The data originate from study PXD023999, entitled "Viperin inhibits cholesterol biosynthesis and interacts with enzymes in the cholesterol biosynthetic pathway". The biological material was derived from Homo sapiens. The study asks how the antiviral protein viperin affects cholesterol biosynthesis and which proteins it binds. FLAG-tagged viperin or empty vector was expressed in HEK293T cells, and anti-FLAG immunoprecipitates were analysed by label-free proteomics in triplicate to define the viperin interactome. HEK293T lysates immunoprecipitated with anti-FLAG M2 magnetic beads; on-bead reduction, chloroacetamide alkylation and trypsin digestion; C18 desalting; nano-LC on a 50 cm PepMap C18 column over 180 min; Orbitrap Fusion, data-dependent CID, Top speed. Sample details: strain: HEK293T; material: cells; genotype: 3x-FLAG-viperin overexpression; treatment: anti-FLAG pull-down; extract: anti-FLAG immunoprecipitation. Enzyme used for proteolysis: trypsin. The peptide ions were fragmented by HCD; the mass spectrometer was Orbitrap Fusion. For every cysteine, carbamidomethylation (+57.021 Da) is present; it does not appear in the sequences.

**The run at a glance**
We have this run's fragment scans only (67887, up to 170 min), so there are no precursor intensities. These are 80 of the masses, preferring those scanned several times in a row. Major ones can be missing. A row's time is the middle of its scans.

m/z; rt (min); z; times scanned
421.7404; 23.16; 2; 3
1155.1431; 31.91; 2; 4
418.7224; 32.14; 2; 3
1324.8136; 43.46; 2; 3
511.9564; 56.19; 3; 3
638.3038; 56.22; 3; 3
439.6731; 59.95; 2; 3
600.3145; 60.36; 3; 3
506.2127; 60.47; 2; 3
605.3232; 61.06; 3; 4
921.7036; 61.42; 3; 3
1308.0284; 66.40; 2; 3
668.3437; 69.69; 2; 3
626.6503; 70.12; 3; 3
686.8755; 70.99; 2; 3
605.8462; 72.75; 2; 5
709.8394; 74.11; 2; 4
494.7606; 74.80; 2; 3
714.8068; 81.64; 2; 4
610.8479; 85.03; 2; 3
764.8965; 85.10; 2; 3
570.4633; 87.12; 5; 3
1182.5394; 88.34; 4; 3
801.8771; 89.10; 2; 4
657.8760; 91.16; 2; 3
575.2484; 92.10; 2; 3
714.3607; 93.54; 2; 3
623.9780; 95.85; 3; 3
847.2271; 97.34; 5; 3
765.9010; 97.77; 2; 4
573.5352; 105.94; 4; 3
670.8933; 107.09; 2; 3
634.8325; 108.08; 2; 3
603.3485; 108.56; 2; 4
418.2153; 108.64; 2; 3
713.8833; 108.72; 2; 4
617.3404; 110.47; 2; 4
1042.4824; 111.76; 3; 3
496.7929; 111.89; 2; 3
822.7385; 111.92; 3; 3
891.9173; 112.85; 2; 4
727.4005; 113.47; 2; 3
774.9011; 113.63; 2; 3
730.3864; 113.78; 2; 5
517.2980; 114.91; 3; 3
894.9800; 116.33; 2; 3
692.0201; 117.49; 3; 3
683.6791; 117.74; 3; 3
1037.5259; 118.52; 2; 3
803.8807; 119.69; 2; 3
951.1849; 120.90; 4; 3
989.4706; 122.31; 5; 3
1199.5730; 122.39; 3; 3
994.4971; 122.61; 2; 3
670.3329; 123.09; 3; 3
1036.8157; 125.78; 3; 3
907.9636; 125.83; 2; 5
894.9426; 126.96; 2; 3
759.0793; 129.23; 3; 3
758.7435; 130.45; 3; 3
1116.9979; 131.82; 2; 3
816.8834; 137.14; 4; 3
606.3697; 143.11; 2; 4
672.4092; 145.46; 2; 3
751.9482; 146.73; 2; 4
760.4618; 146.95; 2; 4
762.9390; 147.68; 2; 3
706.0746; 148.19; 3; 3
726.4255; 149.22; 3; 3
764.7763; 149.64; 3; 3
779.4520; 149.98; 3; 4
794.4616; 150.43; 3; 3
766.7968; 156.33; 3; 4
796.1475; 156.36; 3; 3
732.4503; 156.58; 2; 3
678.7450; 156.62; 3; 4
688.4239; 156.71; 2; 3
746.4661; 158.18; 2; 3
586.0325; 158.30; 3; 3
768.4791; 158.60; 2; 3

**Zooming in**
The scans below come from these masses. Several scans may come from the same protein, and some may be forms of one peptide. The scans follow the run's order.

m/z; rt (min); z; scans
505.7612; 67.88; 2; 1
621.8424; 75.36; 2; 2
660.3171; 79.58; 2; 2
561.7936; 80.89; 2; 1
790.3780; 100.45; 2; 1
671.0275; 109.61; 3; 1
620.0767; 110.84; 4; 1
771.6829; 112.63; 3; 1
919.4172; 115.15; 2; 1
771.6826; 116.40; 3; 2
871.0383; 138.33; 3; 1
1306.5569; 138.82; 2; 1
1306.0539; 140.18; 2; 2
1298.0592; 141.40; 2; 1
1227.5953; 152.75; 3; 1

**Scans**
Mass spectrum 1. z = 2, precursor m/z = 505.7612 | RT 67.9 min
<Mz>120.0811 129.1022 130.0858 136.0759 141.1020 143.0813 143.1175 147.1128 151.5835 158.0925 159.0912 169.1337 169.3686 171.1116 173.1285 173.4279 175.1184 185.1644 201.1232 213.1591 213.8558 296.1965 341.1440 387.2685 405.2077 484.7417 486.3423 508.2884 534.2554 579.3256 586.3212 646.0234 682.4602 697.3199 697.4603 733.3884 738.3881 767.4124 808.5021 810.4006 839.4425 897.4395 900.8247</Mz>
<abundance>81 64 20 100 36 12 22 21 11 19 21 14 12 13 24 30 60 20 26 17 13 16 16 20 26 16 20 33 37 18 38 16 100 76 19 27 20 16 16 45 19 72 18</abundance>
Fragment assignments:
136.0759 → Imm-Y
158.0925 → y(1)-NH3
173.1285 → a(2)
175.1184 → y(1)
201.1232 → b(2)
296.1965 → b(3)-H2O
405.2077 → y(3)
534.2554 → y(4)
697.3199 → y(5)
810.4006 → y(6)
897.4395 → y(7)
ID: LSLYETER - near certain, 99%

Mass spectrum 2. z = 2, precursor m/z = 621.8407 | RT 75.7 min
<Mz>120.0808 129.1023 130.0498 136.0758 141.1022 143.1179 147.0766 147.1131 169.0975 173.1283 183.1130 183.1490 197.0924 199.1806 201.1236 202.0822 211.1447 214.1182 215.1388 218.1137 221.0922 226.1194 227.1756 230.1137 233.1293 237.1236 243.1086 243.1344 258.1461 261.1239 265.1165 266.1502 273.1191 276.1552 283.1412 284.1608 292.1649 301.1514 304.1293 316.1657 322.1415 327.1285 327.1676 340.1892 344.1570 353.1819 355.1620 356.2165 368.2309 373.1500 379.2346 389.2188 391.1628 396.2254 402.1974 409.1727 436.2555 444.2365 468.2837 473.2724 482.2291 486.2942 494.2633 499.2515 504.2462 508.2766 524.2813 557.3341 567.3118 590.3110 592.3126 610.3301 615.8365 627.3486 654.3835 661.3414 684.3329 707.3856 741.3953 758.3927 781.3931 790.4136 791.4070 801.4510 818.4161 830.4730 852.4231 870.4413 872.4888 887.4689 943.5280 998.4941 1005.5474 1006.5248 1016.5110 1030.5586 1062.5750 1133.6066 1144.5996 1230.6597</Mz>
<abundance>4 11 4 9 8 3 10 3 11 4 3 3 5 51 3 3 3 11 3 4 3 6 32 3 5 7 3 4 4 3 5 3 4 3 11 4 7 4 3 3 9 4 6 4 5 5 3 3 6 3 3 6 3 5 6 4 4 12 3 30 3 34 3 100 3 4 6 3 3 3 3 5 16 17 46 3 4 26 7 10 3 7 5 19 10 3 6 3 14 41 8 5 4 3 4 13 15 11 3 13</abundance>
Fragment assignments:
130.0498 → y(1)-NH3
136.0758 → Imm-Y
147.0766 → y(1)
199.1806 → a(2)
218.1137 → y(2)
227.1756 → b(2)
340.1892 → internal LEP
353.1819 → internal PPSA
356.2165 → b(3)
389.2188 → internal PYK
402.1974 → y(4)
444.2365 → y(8)++
482.2291 → y(5)-NH3
499.2515 → y(5)
610.3301 → y(6)-NH3
627.3486 → y(6)
790.4136 → y(7)
870.4413 → y(8)-NH3
887.4689 → y(8)
998.4941 → y(9)-H2O
1016.5110 → y(9)
ID: LLEPYKPPSAQ - near certain, 99%

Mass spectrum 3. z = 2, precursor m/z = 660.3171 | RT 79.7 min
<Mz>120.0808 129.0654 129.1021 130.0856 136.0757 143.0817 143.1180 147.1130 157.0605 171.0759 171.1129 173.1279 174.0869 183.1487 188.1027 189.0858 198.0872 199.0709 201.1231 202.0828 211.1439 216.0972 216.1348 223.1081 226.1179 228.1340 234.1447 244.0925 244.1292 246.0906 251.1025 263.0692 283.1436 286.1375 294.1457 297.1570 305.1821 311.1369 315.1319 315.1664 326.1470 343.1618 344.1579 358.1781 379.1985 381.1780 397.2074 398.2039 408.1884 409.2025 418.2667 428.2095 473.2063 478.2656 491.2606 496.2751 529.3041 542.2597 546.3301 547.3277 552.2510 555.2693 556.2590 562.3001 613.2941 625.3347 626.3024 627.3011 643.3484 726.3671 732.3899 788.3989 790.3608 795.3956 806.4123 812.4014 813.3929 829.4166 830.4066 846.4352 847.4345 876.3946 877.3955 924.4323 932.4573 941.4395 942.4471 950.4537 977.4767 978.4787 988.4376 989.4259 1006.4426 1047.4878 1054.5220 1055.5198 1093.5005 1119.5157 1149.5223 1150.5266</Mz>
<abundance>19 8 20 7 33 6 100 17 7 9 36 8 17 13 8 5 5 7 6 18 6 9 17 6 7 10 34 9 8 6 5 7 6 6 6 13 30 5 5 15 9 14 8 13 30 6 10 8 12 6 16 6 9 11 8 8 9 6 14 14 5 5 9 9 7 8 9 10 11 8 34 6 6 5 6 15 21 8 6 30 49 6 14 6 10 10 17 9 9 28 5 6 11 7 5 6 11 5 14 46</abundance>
Fragment assignments:
129.1021 → y(1)-H2O
130.0856 → y(1)-NH3
143.1180 → a(2)
147.1130 → y(1)
171.1129 → b(2)
216.1348 → y(2)-H2O
228.1340 → b(3)
234.1447 → y(2)
286.1375 → internal LGD
305.1821 → y(3)
315.1319 → internal ADQ
315.1664 → a(4)
343.1618 → b(4)
418.2667 → y(4)
529.3041 → y(5)-NH3
546.3301 → y(5)
643.3484 → y(6)-H2O
732.3899 → y(7)
846.4352 → y(8)
977.4767 → y(9)
1149.5223 → y(11)
ID: GLGDMNADQLASK - near certain, 99%

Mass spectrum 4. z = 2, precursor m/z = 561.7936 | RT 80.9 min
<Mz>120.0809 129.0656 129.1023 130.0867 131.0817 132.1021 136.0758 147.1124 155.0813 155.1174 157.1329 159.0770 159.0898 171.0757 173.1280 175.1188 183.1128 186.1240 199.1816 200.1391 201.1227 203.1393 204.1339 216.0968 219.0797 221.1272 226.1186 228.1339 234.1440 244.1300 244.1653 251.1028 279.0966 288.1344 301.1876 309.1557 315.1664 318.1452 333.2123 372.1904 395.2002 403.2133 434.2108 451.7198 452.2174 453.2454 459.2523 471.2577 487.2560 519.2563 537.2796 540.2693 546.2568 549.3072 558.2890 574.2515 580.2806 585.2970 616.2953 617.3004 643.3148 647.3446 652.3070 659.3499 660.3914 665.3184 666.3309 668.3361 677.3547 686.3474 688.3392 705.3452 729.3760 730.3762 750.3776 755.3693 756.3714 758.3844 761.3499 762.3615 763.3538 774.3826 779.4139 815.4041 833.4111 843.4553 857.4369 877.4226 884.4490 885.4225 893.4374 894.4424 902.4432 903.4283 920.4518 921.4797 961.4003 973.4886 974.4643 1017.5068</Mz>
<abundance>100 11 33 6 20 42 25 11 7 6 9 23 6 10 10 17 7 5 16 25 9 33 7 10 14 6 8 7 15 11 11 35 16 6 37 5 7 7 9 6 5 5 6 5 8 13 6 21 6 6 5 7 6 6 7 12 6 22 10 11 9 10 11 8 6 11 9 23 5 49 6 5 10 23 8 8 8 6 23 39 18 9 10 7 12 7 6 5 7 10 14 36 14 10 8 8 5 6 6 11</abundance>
Fragment assignments:
120.0809 → Imm-F
129.0656 → b(2)
132.1021 → y(1)
203.1393 → y(2)
216.0968 → a(3)
315.1664 → internal ADK
372.1904 → b(4)
451.7198 → b(9)-H2O++
452.2174 → b(9)-NH3++
453.2454 → b(5)-H2O
471.2577 → b(5)
585.2970 → b(6)
668.3361 → b(7)-H2O
686.3474 → b(7)
815.4041 → b(8)-H2O
833.4111 → b(8)
902.4432 → b(9)-H2O
903.4283 → b(9)-NH3
920.4518 → b(9)
973.4886 → b(10)-H2O
974.4643 → b(10)-NH3
ID: GADKVNTFSAL - near certain, 99%

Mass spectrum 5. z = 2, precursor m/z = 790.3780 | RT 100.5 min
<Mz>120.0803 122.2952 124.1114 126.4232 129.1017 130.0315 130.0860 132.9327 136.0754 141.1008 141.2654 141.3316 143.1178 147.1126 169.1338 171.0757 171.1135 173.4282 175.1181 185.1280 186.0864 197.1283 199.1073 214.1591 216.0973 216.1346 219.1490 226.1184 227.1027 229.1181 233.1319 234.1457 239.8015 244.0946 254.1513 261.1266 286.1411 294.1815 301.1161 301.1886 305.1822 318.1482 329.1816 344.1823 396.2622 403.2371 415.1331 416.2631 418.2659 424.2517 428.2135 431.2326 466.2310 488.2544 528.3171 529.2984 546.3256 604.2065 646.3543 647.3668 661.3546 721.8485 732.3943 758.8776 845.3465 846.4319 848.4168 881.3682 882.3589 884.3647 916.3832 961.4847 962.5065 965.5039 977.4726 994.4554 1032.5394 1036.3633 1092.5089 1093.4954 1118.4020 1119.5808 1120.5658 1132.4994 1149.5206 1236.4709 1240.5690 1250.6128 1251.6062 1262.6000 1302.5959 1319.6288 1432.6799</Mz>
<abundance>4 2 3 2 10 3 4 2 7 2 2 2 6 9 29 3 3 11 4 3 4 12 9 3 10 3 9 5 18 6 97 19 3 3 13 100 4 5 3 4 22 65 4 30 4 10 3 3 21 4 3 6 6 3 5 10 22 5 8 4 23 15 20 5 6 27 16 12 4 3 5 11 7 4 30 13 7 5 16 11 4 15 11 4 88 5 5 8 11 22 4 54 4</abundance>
Compared with scan 3, the neutral mass is about 260.12 Da heavier. The peaks in common include that scan's y(2), y(3), y(4), y(5), y(7), y(8), y(9) and y(11). Moved by the same mass: that scan's b(2) to 431.2326 (b(4) here), b(3) to 488.2544 (b(5) here).
Fragment assignments:
129.1017 → y(1)-H2O
130.0860 → y(1)-NH3
143.1178 → internal LG-CO
147.1126 → y(1)
171.1135 → internal LG
185.1280 → internal LA
186.0864 → internal NA
197.1283 → b(2)-CH4SO
216.0973 → internal DQ-CO
216.1346 → y(2)-H2O
233.1319 → a(2)
234.1457 → y(2)
244.0946 → internal DQ
254.1513 → b(3)-CH4SO
261.1266 → b(2)
286.1411 → internal LGD
301.1161 → internal NAD
305.1822 → y(3)
318.1482 → b(3)
403.2371 → a(4)
418.2659 → y(4)
428.2135 → internal ADQL
431.2326 → b(4)
488.2544 → b(5)
528.3171 → y(5)-H2O
529.2984 → y(5)-NH3
546.3256 → y(5)
661.3546 → y(6)
732.3943 → y(7)
846.4319 → y(8)
977.4726 → y(9)
1092.5089 → y(10)
1132.4994 → y(11)-NH3
1149.5206 → y(11)
1262.6000 → y(12)
1302.5959 → y(13)-NH3
1319.6288 → y(13)
ID: M[Oxidation]LGLGDMNADQLASK - near certain, 99%

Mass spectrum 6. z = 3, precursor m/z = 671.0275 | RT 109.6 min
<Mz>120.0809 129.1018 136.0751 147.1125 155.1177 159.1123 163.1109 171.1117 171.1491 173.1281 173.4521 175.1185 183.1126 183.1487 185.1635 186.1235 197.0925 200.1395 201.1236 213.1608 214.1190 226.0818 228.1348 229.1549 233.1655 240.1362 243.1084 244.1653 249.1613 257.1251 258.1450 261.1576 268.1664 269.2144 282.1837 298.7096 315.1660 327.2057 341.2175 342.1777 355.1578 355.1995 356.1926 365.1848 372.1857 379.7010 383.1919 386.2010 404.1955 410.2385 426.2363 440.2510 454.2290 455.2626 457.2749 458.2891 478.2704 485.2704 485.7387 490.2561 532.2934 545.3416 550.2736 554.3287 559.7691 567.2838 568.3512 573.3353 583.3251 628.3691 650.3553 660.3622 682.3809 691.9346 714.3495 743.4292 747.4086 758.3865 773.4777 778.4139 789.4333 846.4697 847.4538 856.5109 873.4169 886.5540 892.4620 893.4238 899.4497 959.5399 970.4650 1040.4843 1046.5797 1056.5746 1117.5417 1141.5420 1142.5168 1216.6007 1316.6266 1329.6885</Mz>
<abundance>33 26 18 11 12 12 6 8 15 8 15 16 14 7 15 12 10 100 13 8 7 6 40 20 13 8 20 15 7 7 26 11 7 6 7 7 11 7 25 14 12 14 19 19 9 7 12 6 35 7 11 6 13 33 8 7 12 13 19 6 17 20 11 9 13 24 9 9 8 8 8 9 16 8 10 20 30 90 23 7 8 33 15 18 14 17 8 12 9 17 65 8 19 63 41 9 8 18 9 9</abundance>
Fragment assignments:
120.0809 → Imm-F
129.1018 → y(1)-H2O
147.1125 → y(1)
200.1395 → a(2)
228.1348 → b(2)
341.2175 → b(3)
342.1777 → internal VNQ
355.1995 → internal PEK
356.1926 → internal NQL
379.7010 → y(6)++
404.1955 → y(3)
455.2626 → internal IVNQ
485.7387 → y(8)++
532.2934 → y(4)
550.2736 → y(9)-H2O++
554.3287 → b(5)
682.3809 → b(6)
758.3865 → y(6)
873.4169 → y(7)
892.4620 → y(15)++
970.4650 → y(8)
1117.5417 → y(9)
1216.6007 → y(10)
1329.6885 → y(11)
ID: NIIVNQLVFPDPEKPCK - near certain, 98%

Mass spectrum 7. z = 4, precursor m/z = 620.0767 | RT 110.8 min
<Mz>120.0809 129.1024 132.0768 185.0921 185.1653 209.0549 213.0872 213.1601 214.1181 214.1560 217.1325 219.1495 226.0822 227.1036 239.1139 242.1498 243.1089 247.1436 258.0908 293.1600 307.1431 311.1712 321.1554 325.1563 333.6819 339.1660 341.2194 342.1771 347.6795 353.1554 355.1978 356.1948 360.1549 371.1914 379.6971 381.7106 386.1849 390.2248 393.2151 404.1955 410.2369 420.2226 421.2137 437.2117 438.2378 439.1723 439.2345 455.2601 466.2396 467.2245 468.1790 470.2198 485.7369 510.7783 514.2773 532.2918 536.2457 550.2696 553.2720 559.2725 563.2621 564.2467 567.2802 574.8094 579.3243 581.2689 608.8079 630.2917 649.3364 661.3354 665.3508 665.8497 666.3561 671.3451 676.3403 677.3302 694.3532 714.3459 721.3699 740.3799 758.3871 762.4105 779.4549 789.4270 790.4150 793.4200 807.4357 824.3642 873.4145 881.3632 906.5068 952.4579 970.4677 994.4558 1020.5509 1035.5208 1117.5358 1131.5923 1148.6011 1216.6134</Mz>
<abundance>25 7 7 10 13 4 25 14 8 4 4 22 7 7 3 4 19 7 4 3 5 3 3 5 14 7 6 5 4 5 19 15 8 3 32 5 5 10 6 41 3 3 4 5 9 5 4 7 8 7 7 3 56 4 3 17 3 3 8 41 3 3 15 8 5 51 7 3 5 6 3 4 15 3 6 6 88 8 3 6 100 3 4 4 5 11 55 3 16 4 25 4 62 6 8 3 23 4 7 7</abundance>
Relative to scan 6, the neutral mass is about 466.22 Da heavier. Recurring here: scan 6's y(4), y(6), y(6)++, y(7), y(8), y(8)++, y(9) and y(10). Moved by the same mass: that scan's b(2) to 694.3532 (b(6) here), b(3) to 807.4357 (b(7) here), b(5) to 1020.5509 (b(9) here), b(6) to 1148.6011 (b(10) here).
Fragment assignments:
120.0809 → Imm-F
129.1024 → y(1)-H2O
185.0921 → internal PD-CO
185.1653 → internal IV-CO
213.0872 → internal PD
213.1601 → internal IV
214.1181 → internal VN
214.1560 → internal QL-CO
219.1495 → internal VF-CO
227.1036 → internal PE
239.1139 → internal TH
242.1498 → internal QL
243.1089 → internal NQ
247.1436 → internal VF
258.0908 → internal PC
307.1431 → y(2)
339.1660 → b(6)-NH3++
341.2194 → internal NII
342.1771 → internal VNQ
347.6795 → b(6)++
353.1554 → internal THN
355.1978 → internal PEK
356.1948 → internal NQL
360.1549 → internal FPD
379.6971 → y(6)++
386.1849 → y(3)-H2O
404.1955 → y(3)
437.2117 → y(7)++
455.2601 → internal IVNQ
466.2396 → internal THNI
467.2245 → b(4)
485.7369 → y(8)++
510.7783 → b(9)++
514.2773 → y(4)-H2O
532.2918 → y(4)
550.2696 → y(9)-H2O++
553.2720 → a(5)
559.2725 → y(9)++
563.2621 → b(5)-H2O
564.2467 → b(5)-NH3
567.2802 → internal PDPEK
574.8094 → b(10)++
581.2689 → b(5)
608.8079 → y(10)++
661.3354 → y(5)
665.3508 → y(11)++
665.8497 → y(11)++ iso1
666.3561 → a(6)
676.3403 → b(6)-H2O
677.3302 → b(6)-NH3
694.3532 → b(6)
740.3799 → y(6)-H2O
758.3871 → y(6)
789.4270 → b(7)-H2O
790.4150 → b(7)-NH3
807.4357 → b(7)
873.4145 → y(7)
906.5068 → b(8)
952.4579 → y(8)-H2O
970.4677 → y(8)
1020.5509 → b(9)
1117.5358 → y(9)
1148.6011 → b(10)
1216.6134 → y(10)
ID: IDTHNIIVNQLVFPDPEKPCK - near certain, 99%

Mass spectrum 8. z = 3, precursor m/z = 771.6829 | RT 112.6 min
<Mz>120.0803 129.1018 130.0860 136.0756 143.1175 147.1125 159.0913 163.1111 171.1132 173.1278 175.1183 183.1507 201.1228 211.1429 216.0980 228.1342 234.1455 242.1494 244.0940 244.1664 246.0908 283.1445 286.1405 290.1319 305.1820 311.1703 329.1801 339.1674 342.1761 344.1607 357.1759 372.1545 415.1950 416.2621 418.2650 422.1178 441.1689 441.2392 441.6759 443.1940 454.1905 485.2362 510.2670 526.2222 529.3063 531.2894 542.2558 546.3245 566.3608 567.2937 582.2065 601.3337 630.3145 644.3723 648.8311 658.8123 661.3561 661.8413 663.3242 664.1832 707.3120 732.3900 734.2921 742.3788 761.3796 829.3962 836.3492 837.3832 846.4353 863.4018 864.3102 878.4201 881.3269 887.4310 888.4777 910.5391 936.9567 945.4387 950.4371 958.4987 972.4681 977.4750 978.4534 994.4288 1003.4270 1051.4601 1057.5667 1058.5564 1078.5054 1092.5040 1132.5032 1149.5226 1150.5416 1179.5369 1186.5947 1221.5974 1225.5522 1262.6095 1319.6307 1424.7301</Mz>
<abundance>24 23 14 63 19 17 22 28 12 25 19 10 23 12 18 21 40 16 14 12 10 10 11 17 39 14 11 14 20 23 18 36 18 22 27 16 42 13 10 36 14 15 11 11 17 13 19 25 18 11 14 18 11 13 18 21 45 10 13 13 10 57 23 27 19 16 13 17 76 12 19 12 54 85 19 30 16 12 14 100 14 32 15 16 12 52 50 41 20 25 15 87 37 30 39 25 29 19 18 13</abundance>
Compared with scan 5, this peptide measures about 733.29 Da heavier. The peaks in common include scan 5's y(6), y(7), y(8), y(9), y(10), y(11), y(12) and y(13). Shifted by that mass: scan 5's b(2) to 994.4288 (b(8) here).
Fragment assignments:
129.1018 → y(1)-H2O
130.0860 → y(1)-NH3
147.1125 → y(1)
173.1278 → a(2)
201.1228 → b(2)
228.1342 → internal GLG
234.1455 → y(2)
286.1405 → internal LGD
305.1820 → y(3)
311.1703 → b(3)-H2O
329.1801 → b(3)
357.1759 → internal DQL
418.2650 → y(4)
422.1178 → internal CNM[Oxidation]
443.1940 → b(4)-NH3
529.3063 → y(5)-NH3
546.3245 → y(5)
661.3561 → y(6)
732.3900 → y(7)
734.2921 → b(6)
829.3962 → y(8)-NH3
846.4353 → y(8)
864.3102 → b(7)-NH3
881.3269 → b(7)
977.4750 → y(9)
994.4288 → b(8)
1092.5040 → y(10)
1132.5032 → y(11)-NH3
1149.5226 → y(11)
1262.6095 → y(12)
1319.6307 → y(13)
ID: ISQMCNM[Oxidation]LGLGDMNADQLASK - very likely, 90% or ISQM[Oxidation]CNMLGLGDMNADQLASK - long shot, 10%
Too few site-determining ions to place the modification firmly.

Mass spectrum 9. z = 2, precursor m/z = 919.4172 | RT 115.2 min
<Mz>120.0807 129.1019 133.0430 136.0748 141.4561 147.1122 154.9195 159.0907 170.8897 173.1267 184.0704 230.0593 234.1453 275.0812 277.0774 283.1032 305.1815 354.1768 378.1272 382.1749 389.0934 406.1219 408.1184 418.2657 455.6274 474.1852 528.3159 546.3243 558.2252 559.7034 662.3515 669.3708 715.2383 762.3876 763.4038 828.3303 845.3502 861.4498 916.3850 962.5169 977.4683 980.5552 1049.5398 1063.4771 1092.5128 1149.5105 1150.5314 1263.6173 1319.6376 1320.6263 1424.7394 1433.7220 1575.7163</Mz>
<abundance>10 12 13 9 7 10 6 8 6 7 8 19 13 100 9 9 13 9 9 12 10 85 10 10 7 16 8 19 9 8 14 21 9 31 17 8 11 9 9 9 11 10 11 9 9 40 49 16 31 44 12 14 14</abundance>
Compared with scan 3, the neutral mass is about 518.20 Da heavier. The peaks in common include that scan's y(1), y(2), y(3), y(4), y(5), y(9) and y(11).
Fragment assignments:
129.1019 → y(1)-H2O
133.0430 → a(1)
147.1122 → y(1)
234.1453 → y(2)
275.0812 → b(2)
305.1815 → y(3)
378.1272 → a(3)
389.0934 → b(3)-NH3
406.1219 → b(3)
418.2657 → y(4)
528.3159 → y(5)-H2O
546.3243 → y(5)
558.2252 → b(5)-H2O
977.4683 → y(9)
1092.5128 → y(10)
1149.5105 → y(11)
1319.6376 → y(13)
ID: CNMLGLGDMNADQLASK - near certain, 99%

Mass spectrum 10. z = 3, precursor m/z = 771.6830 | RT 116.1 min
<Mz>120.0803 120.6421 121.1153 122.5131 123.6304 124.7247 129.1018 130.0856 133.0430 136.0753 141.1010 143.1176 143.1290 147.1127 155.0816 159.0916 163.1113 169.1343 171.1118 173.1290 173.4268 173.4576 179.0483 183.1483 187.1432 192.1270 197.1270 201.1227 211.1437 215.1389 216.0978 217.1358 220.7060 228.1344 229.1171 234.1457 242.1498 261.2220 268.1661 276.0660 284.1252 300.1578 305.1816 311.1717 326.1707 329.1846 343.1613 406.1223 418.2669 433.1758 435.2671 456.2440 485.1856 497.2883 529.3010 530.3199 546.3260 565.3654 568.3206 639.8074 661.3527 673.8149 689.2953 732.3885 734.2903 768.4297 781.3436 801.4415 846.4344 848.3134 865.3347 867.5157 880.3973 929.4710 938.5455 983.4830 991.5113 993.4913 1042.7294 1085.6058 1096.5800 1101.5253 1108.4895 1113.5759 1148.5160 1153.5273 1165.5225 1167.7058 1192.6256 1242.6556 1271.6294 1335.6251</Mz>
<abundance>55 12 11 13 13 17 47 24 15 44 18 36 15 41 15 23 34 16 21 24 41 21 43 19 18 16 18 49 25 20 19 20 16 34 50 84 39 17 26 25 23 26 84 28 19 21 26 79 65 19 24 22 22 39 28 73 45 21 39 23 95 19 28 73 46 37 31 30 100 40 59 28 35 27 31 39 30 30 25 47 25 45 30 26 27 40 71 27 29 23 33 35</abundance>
Same precursor as scan 8, but 4 min later. A modification may sit on another residue here, which would move the fragments between the two sites. The peaks in common include scan 8's y(1), y(2), y(3), y(4), y(5), y(6), y(7) and y(8).
Fragment assignments:
129.1018 → y(1)-H2O
130.0856 → y(1)-NH3
133.0430 → Imm-C(cam)
147.1127 → y(1)
173.1290 → a(2)
201.1227 → b(2)
228.1344 → internal GLG
234.1457 → y(2)
305.1816 → y(3)
311.1717 → b(3)-H2O
329.1846 → b(3)
343.1613 → internal GLGD
406.1223 → internal MCN
418.2669 → y(4)
433.1758 → internal LGDM[Oxidation]
529.3010 → y(5)-NH3
546.3260 → y(5)
639.8074 → y(12)++
661.3527 → y(6)
732.3885 → y(7)
734.2903 → b(6)
846.4344 → y(8)
848.3134 → b(7)-NH3
865.3347 → b(7)
929.4710 → y(9)-CH4SO
1101.5253 → y(11)-CH4SO
1108.4895 → y(10)
1148.5160 → b(10)
1165.5225 → y(11)
1271.6294 → y(13)-CH4SO
1335.6251 → y(13)
ID: ISQMCNMLGLGDM[Oxidation]NADQLASK - near certain, 99%

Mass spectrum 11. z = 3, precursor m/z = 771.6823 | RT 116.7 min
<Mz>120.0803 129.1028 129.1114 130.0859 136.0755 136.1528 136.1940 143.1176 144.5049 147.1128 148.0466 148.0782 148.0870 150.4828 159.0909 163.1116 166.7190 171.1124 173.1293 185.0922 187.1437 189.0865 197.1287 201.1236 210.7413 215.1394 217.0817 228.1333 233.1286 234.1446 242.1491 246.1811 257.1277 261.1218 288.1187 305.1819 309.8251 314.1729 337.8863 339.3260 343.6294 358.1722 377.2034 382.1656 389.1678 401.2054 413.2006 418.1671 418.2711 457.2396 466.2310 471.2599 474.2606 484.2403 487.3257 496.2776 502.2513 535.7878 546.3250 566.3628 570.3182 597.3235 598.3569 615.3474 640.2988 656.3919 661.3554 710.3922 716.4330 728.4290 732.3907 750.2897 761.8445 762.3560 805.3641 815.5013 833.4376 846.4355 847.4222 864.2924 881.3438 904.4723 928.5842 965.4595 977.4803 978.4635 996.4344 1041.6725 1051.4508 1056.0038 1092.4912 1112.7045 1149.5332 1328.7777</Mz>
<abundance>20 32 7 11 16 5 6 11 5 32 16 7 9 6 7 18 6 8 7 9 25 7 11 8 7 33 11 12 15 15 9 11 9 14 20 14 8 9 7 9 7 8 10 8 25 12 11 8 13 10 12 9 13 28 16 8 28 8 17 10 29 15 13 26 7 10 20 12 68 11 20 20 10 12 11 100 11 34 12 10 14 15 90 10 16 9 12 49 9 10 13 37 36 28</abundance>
Same precursor as scan 8, but 4 min later. A modification may sit on another residue here, which would move the fragments between the two sites. The peaks in common include that scan's y(4), y(5), y(6), y(7), y(8), y(9), y(10) and y(11).
Fragment assignments:
129.1028 → y(1)-H2O
130.0859 → y(1)-NH3
147.1128 → y(1)
173.1293 → a(2)
201.1236 → b(2)
234.1446 → y(2)
305.1819 → y(3)
418.2711 → y(4)
546.3250 → y(5)
661.3554 → y(6)
732.3907 → y(7)
750.2897 → b(6)
846.4355 → y(8)
864.2924 → b(7)-NH3
881.3438 → b(7)
977.4803 → y(9)
1051.4508 → b(9)
1092.4912 → y(10)
1149.5332 → y(11)
ID: ISQM[Oxidation]CNMLGLGDMNADQLASK - very likely, 90% or ISQMCNM[Oxidation]LGLGDMNADQLASK - long shot, 10%
Too few site-determining ions to place the modification firmly.

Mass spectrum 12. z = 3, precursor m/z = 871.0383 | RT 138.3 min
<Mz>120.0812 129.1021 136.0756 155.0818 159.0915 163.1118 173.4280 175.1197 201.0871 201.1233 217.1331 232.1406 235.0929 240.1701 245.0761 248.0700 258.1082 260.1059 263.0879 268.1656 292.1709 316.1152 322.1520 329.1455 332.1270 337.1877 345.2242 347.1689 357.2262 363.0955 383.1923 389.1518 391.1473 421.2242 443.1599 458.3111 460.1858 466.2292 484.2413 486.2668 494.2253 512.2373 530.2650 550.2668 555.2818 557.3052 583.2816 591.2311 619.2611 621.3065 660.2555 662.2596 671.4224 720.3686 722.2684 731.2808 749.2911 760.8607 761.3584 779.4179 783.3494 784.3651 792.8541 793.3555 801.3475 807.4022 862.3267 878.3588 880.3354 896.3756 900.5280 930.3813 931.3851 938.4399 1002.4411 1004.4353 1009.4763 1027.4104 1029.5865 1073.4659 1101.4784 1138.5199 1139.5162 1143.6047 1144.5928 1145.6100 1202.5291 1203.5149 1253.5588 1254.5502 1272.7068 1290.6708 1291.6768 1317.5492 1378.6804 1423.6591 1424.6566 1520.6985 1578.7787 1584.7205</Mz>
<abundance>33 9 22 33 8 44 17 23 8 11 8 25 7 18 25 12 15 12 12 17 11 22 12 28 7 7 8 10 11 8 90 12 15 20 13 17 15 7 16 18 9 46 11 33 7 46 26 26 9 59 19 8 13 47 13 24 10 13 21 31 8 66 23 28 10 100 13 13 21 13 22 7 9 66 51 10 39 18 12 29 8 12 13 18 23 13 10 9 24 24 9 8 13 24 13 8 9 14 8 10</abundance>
Fragment assignments:
120.0812 → Imm-F
136.0756 → Imm-Y
175.1197 → y(1)
235.0929 → a(2)
245.0761 → b(2)-H2O
263.0879 → b(2)
268.1656 → internal PGI
316.1152 → internal DEA
322.1520 → y(2)
329.1455 → internal QEA
332.1270 → internal EAM
357.2262 → y(3)-CH4SO
383.1923 → internal PGID
389.1518 → internal MQE
391.1473 → b(3)
421.2242 → y(3)
460.1858 → internal MQEA
486.2668 → y(4)-CH4SO
512.2373 → internal PGIDE
550.2668 → y(4)
557.3052 → y(5)-CH4SO
591.2311 → b(5)
621.3065 → y(5)
720.3686 → y(6)-CH4SO
722.2684 → b(6)
760.8607 → y(14)-CH4SO++
761.3584 → y(14)-CH4SO++ iso1
784.3651 → y(6)
792.8541 → y(14)++
793.3555 → y(14)++ iso1
807.4022 → y(7)-CH4SO
862.3267 → b(8)-H2O
880.3354 → b(8)
938.4399 → y(8)-CH4SO
1002.4411 → y(8)
1009.4763 → y(9)-CH4SO
1027.4104 → b(9)
1073.4659 → y(9)
1138.5199 → y(10)-CH4SO
1139.5162 → y(10)-CH4SO iso1
1202.5291 → y(10)
1317.5492 → y(11)
1423.6591 → y(13)-CH4SO
1424.6566 → y(13)-CH4SO iso1
1584.7205 → y(14)
ID: MMQEAMSAFPGIDEAMSYAEVM[Oxidation]R - near certain, 99%

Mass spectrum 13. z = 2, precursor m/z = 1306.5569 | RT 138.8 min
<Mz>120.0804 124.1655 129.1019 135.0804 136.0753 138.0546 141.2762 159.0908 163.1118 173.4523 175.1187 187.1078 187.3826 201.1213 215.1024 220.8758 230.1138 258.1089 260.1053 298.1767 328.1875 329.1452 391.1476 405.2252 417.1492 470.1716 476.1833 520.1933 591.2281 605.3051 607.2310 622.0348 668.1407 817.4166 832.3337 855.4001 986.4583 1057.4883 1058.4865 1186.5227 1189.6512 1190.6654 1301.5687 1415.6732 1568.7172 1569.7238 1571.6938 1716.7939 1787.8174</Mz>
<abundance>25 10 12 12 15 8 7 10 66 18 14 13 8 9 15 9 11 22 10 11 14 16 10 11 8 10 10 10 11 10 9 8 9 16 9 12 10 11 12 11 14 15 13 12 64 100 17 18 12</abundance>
Fragment assignments:
120.0804 → Imm-F
136.0753 → Imm-Y
175.1187 → y(1)
329.1452 → internal QEA
391.1476 → b(3)
405.2252 → y(3)
476.1833 → internal QEAM[Oxidation]
520.1933 → b(4)
591.2281 → b(5)
605.3051 → y(5)
832.3337 → b(8)-CH4SO
855.4001 → y(7)
986.4583 → y(8)
1057.4883 → y(9)
1058.4865 → y(9) iso1
1186.5227 → y(10)
1301.5687 → y(11)
1568.7172 → y(14)
1569.7238 → y(14) iso1
ID: MMQEAM[Oxidation]SAFPGIDEAMSYAEVMR as its M+1 isotope - near certain, 99%

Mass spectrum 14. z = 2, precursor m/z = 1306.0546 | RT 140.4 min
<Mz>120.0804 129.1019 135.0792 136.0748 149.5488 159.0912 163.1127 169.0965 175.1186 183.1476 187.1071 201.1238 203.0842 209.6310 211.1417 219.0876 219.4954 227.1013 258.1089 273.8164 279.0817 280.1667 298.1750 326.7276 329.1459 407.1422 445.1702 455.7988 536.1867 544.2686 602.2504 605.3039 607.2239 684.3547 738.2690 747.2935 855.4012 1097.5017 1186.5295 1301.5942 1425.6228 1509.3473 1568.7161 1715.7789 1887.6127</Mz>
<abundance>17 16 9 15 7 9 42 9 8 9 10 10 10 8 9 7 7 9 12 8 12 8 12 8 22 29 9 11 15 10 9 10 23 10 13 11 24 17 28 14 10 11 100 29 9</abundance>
Fragment assignments:
120.0804 → Imm-F
136.0748 → Imm-Y
175.1186 → y(1)
203.0842 → internal AM
258.1089 → internal QE
279.0817 → b(2)
329.1459 → internal QEA
407.1422 → b(3)
536.1867 → b(4)
605.3039 → y(5)
607.2239 → b(5)
738.2690 → b(6)
855.4012 → y(7)
1186.5295 → y(10)
1568.7161 → y(14)
1715.7789 → y(15)
ID: MM[Oxidation]QEAMSAFPGIDEAMSYAEVMR - toss-up, 50% or M[Oxidation]MQEAMSAFPGIDEAMSYAEVMR - toss-up, 50%
Too few site-determining ions to place the modification firmly.

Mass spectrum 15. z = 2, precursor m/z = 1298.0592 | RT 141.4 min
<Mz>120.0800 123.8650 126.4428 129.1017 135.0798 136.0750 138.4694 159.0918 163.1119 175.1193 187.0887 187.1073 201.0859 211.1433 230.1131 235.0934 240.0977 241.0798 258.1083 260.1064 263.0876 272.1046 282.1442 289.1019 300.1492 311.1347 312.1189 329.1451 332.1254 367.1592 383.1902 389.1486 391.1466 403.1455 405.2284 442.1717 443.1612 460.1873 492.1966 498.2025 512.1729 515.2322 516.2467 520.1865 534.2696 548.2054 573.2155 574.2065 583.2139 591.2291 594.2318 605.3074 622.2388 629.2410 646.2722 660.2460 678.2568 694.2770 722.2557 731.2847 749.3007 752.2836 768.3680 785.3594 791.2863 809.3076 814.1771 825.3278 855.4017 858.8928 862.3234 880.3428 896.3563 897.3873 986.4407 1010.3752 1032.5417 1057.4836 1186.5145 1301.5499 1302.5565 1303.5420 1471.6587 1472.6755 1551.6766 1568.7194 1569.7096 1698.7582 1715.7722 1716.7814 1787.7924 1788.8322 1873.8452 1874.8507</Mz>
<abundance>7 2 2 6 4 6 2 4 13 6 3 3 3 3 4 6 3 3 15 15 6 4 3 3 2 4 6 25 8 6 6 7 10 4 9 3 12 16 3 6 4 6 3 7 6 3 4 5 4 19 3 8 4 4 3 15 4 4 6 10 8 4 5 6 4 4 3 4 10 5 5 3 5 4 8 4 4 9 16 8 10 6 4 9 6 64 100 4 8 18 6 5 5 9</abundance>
Compared with scan 12, the neutral mass is about 15.99 Da lighter. Recurring here: that scan's b(2), b(3), b(5), b(6), b(8) and y(1). Shifted by that mass: scan 12's y(3) to 405.2284, y(4) to 534.2696, y(5) to 605.3074, y(6) to 768.3680, y(8) to 986.4407.
Fragment assignments:
120.0800 → Imm-F
136.0750 → Imm-Y
175.1193 → y(1)
235.0934 → a(2)
263.0876 → b(2)
311.1347 → internal QEA-H2O
329.1451 → internal QEA
332.1254 → internal EAM
383.1902 → internal PGID
389.1486 → internal MQE
391.1466 → b(3)
405.2284 → y(3)
460.1873 → internal MQEA
492.1966 → a(4)
520.1865 → b(4)
534.2696 → y(4)
573.2155 → b(5)-H2O
574.2065 → b(5)-NH3
591.2291 → b(5)
605.3074 → y(5)
722.2557 → b(6)
768.3680 → y(6)
791.2863 → b(7)-H2O
809.3076 → b(7)
855.4017 → y(7)
862.3234 → b(8)-H2O
880.3428 → b(8)
986.4407 → y(8)
1010.3752 → b(9)-NH3
1057.4836 → y(9)
1186.5145 → y(10)
1301.5499 → y(11)
1302.5565 → y(11) iso1
1471.6587 → y(13)
1551.6766 → y(14)-NH3
1568.7194 → y(14)
1569.7096 → y(14) iso1
1698.7582 → y(15)-NH3
1715.7722 → y(15)
1873.8452 → y(17)
1874.8507 → y(17) iso1
ID: MMQEAMSAFPGIDEAMSYAEVMR - near certain, 99%

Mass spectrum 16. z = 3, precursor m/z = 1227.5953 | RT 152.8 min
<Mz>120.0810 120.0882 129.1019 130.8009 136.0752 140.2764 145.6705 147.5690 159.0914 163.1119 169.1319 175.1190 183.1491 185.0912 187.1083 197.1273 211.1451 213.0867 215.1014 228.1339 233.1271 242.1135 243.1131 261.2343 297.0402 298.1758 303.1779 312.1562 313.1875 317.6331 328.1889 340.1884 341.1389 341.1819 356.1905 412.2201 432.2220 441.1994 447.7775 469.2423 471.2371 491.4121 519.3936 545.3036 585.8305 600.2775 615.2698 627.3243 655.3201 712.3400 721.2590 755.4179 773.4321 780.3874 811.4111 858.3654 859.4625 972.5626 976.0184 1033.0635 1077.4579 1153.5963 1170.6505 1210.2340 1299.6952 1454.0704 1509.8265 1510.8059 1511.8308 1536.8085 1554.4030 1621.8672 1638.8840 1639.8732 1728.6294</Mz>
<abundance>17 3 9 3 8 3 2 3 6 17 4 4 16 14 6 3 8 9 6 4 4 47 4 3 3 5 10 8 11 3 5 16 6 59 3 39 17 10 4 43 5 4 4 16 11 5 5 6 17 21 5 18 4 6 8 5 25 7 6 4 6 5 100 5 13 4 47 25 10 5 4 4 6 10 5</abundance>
Fragment assignments:
120.0810 → Imm-F
159.0914 → Imm-W
175.1190 → y(1)
183.1491 → internal PL-CO
185.0912 → b(2)
187.1083 → internal DV-CO
211.1451 → internal PL
213.0867 → internal PD
215.1014 → internal DV
228.1339 → internal NI
242.1135 → b(3)
303.1779 → y(2)
312.1562 → internal PDV
313.1875 → a(4)
340.1884 → internal EPL
341.1819 → b(4)
412.2201 → b(5)
432.2220 → y(3)
441.1994 → internal PDVE
469.2423 → b(6)
545.3036 → y(4)
585.8305 → y(10)++
627.3243 → a(7)
655.3201 → b(7)
712.3400 → b(8)
755.4179 → y(13)++
811.4111 → b(9)
859.4625 → y(7)
1170.6505 → y(10)
1299.6952 → y(11)
1509.8265 → y(13)
1638.8840 → y(14)
ID: [Acetyl]-AAGVAGWGVEAEEFEDAPDVEPLEPTLSNIIEQR - near certain, 99%

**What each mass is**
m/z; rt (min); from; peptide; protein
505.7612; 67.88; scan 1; LSLYETER; GET3
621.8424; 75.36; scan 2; LLEPYKPPSAQ; GET3
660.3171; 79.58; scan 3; GLGDMNADQLASK; GET3
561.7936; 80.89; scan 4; GADKVNTFSAL; GET3
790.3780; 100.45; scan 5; M[Oxidation]LGLGDMNADQLASK; GET3
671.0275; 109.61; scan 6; NIIVNQLVFPDPEKPCK; GET3
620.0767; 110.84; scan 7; IDTHNIIVNQLVFPDPEKPCK; GET3
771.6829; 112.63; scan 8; ISQMCNM[Oxidation]LGLGDMNADQLASK (site uncertain); GET3
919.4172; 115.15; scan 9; CNMLGLGDMNADQLASK; GET3
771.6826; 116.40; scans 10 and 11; ISQMCNMLGLGDM[Oxidation]NADQLASK; GET3
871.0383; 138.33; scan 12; MMQEAMSAFPGIDEAMSYAEVM[Oxidation]R; GET3
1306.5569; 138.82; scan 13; MMQEAM[Oxidation]SAFPGIDEAMSYAEVMR as its M+1 isotope; GET3
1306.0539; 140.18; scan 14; MM[Oxidation]QEAMSAFPGIDEAMSYAEVMR (site uncertain); GET3
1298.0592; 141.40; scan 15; MMQEAMSAFPGIDEAMSYAEVMR; GET3
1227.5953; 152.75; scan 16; [Acetyl]-AAGVAGWGVEAEEFEDAPDVEPLEPTLSNIIEQR; GET3

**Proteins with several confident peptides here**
- Scans 1, 2, 3, 4, 5, 6, 7, 8, 9, 10, 11, 12, 13, 14, 15 and 16: 11 peptides of ATPase GET3 (GET3, O43681). These scans cover residues 2-35, 131-153, 201-221, 253-260, 270-290 and 327-348 of its 348 residues.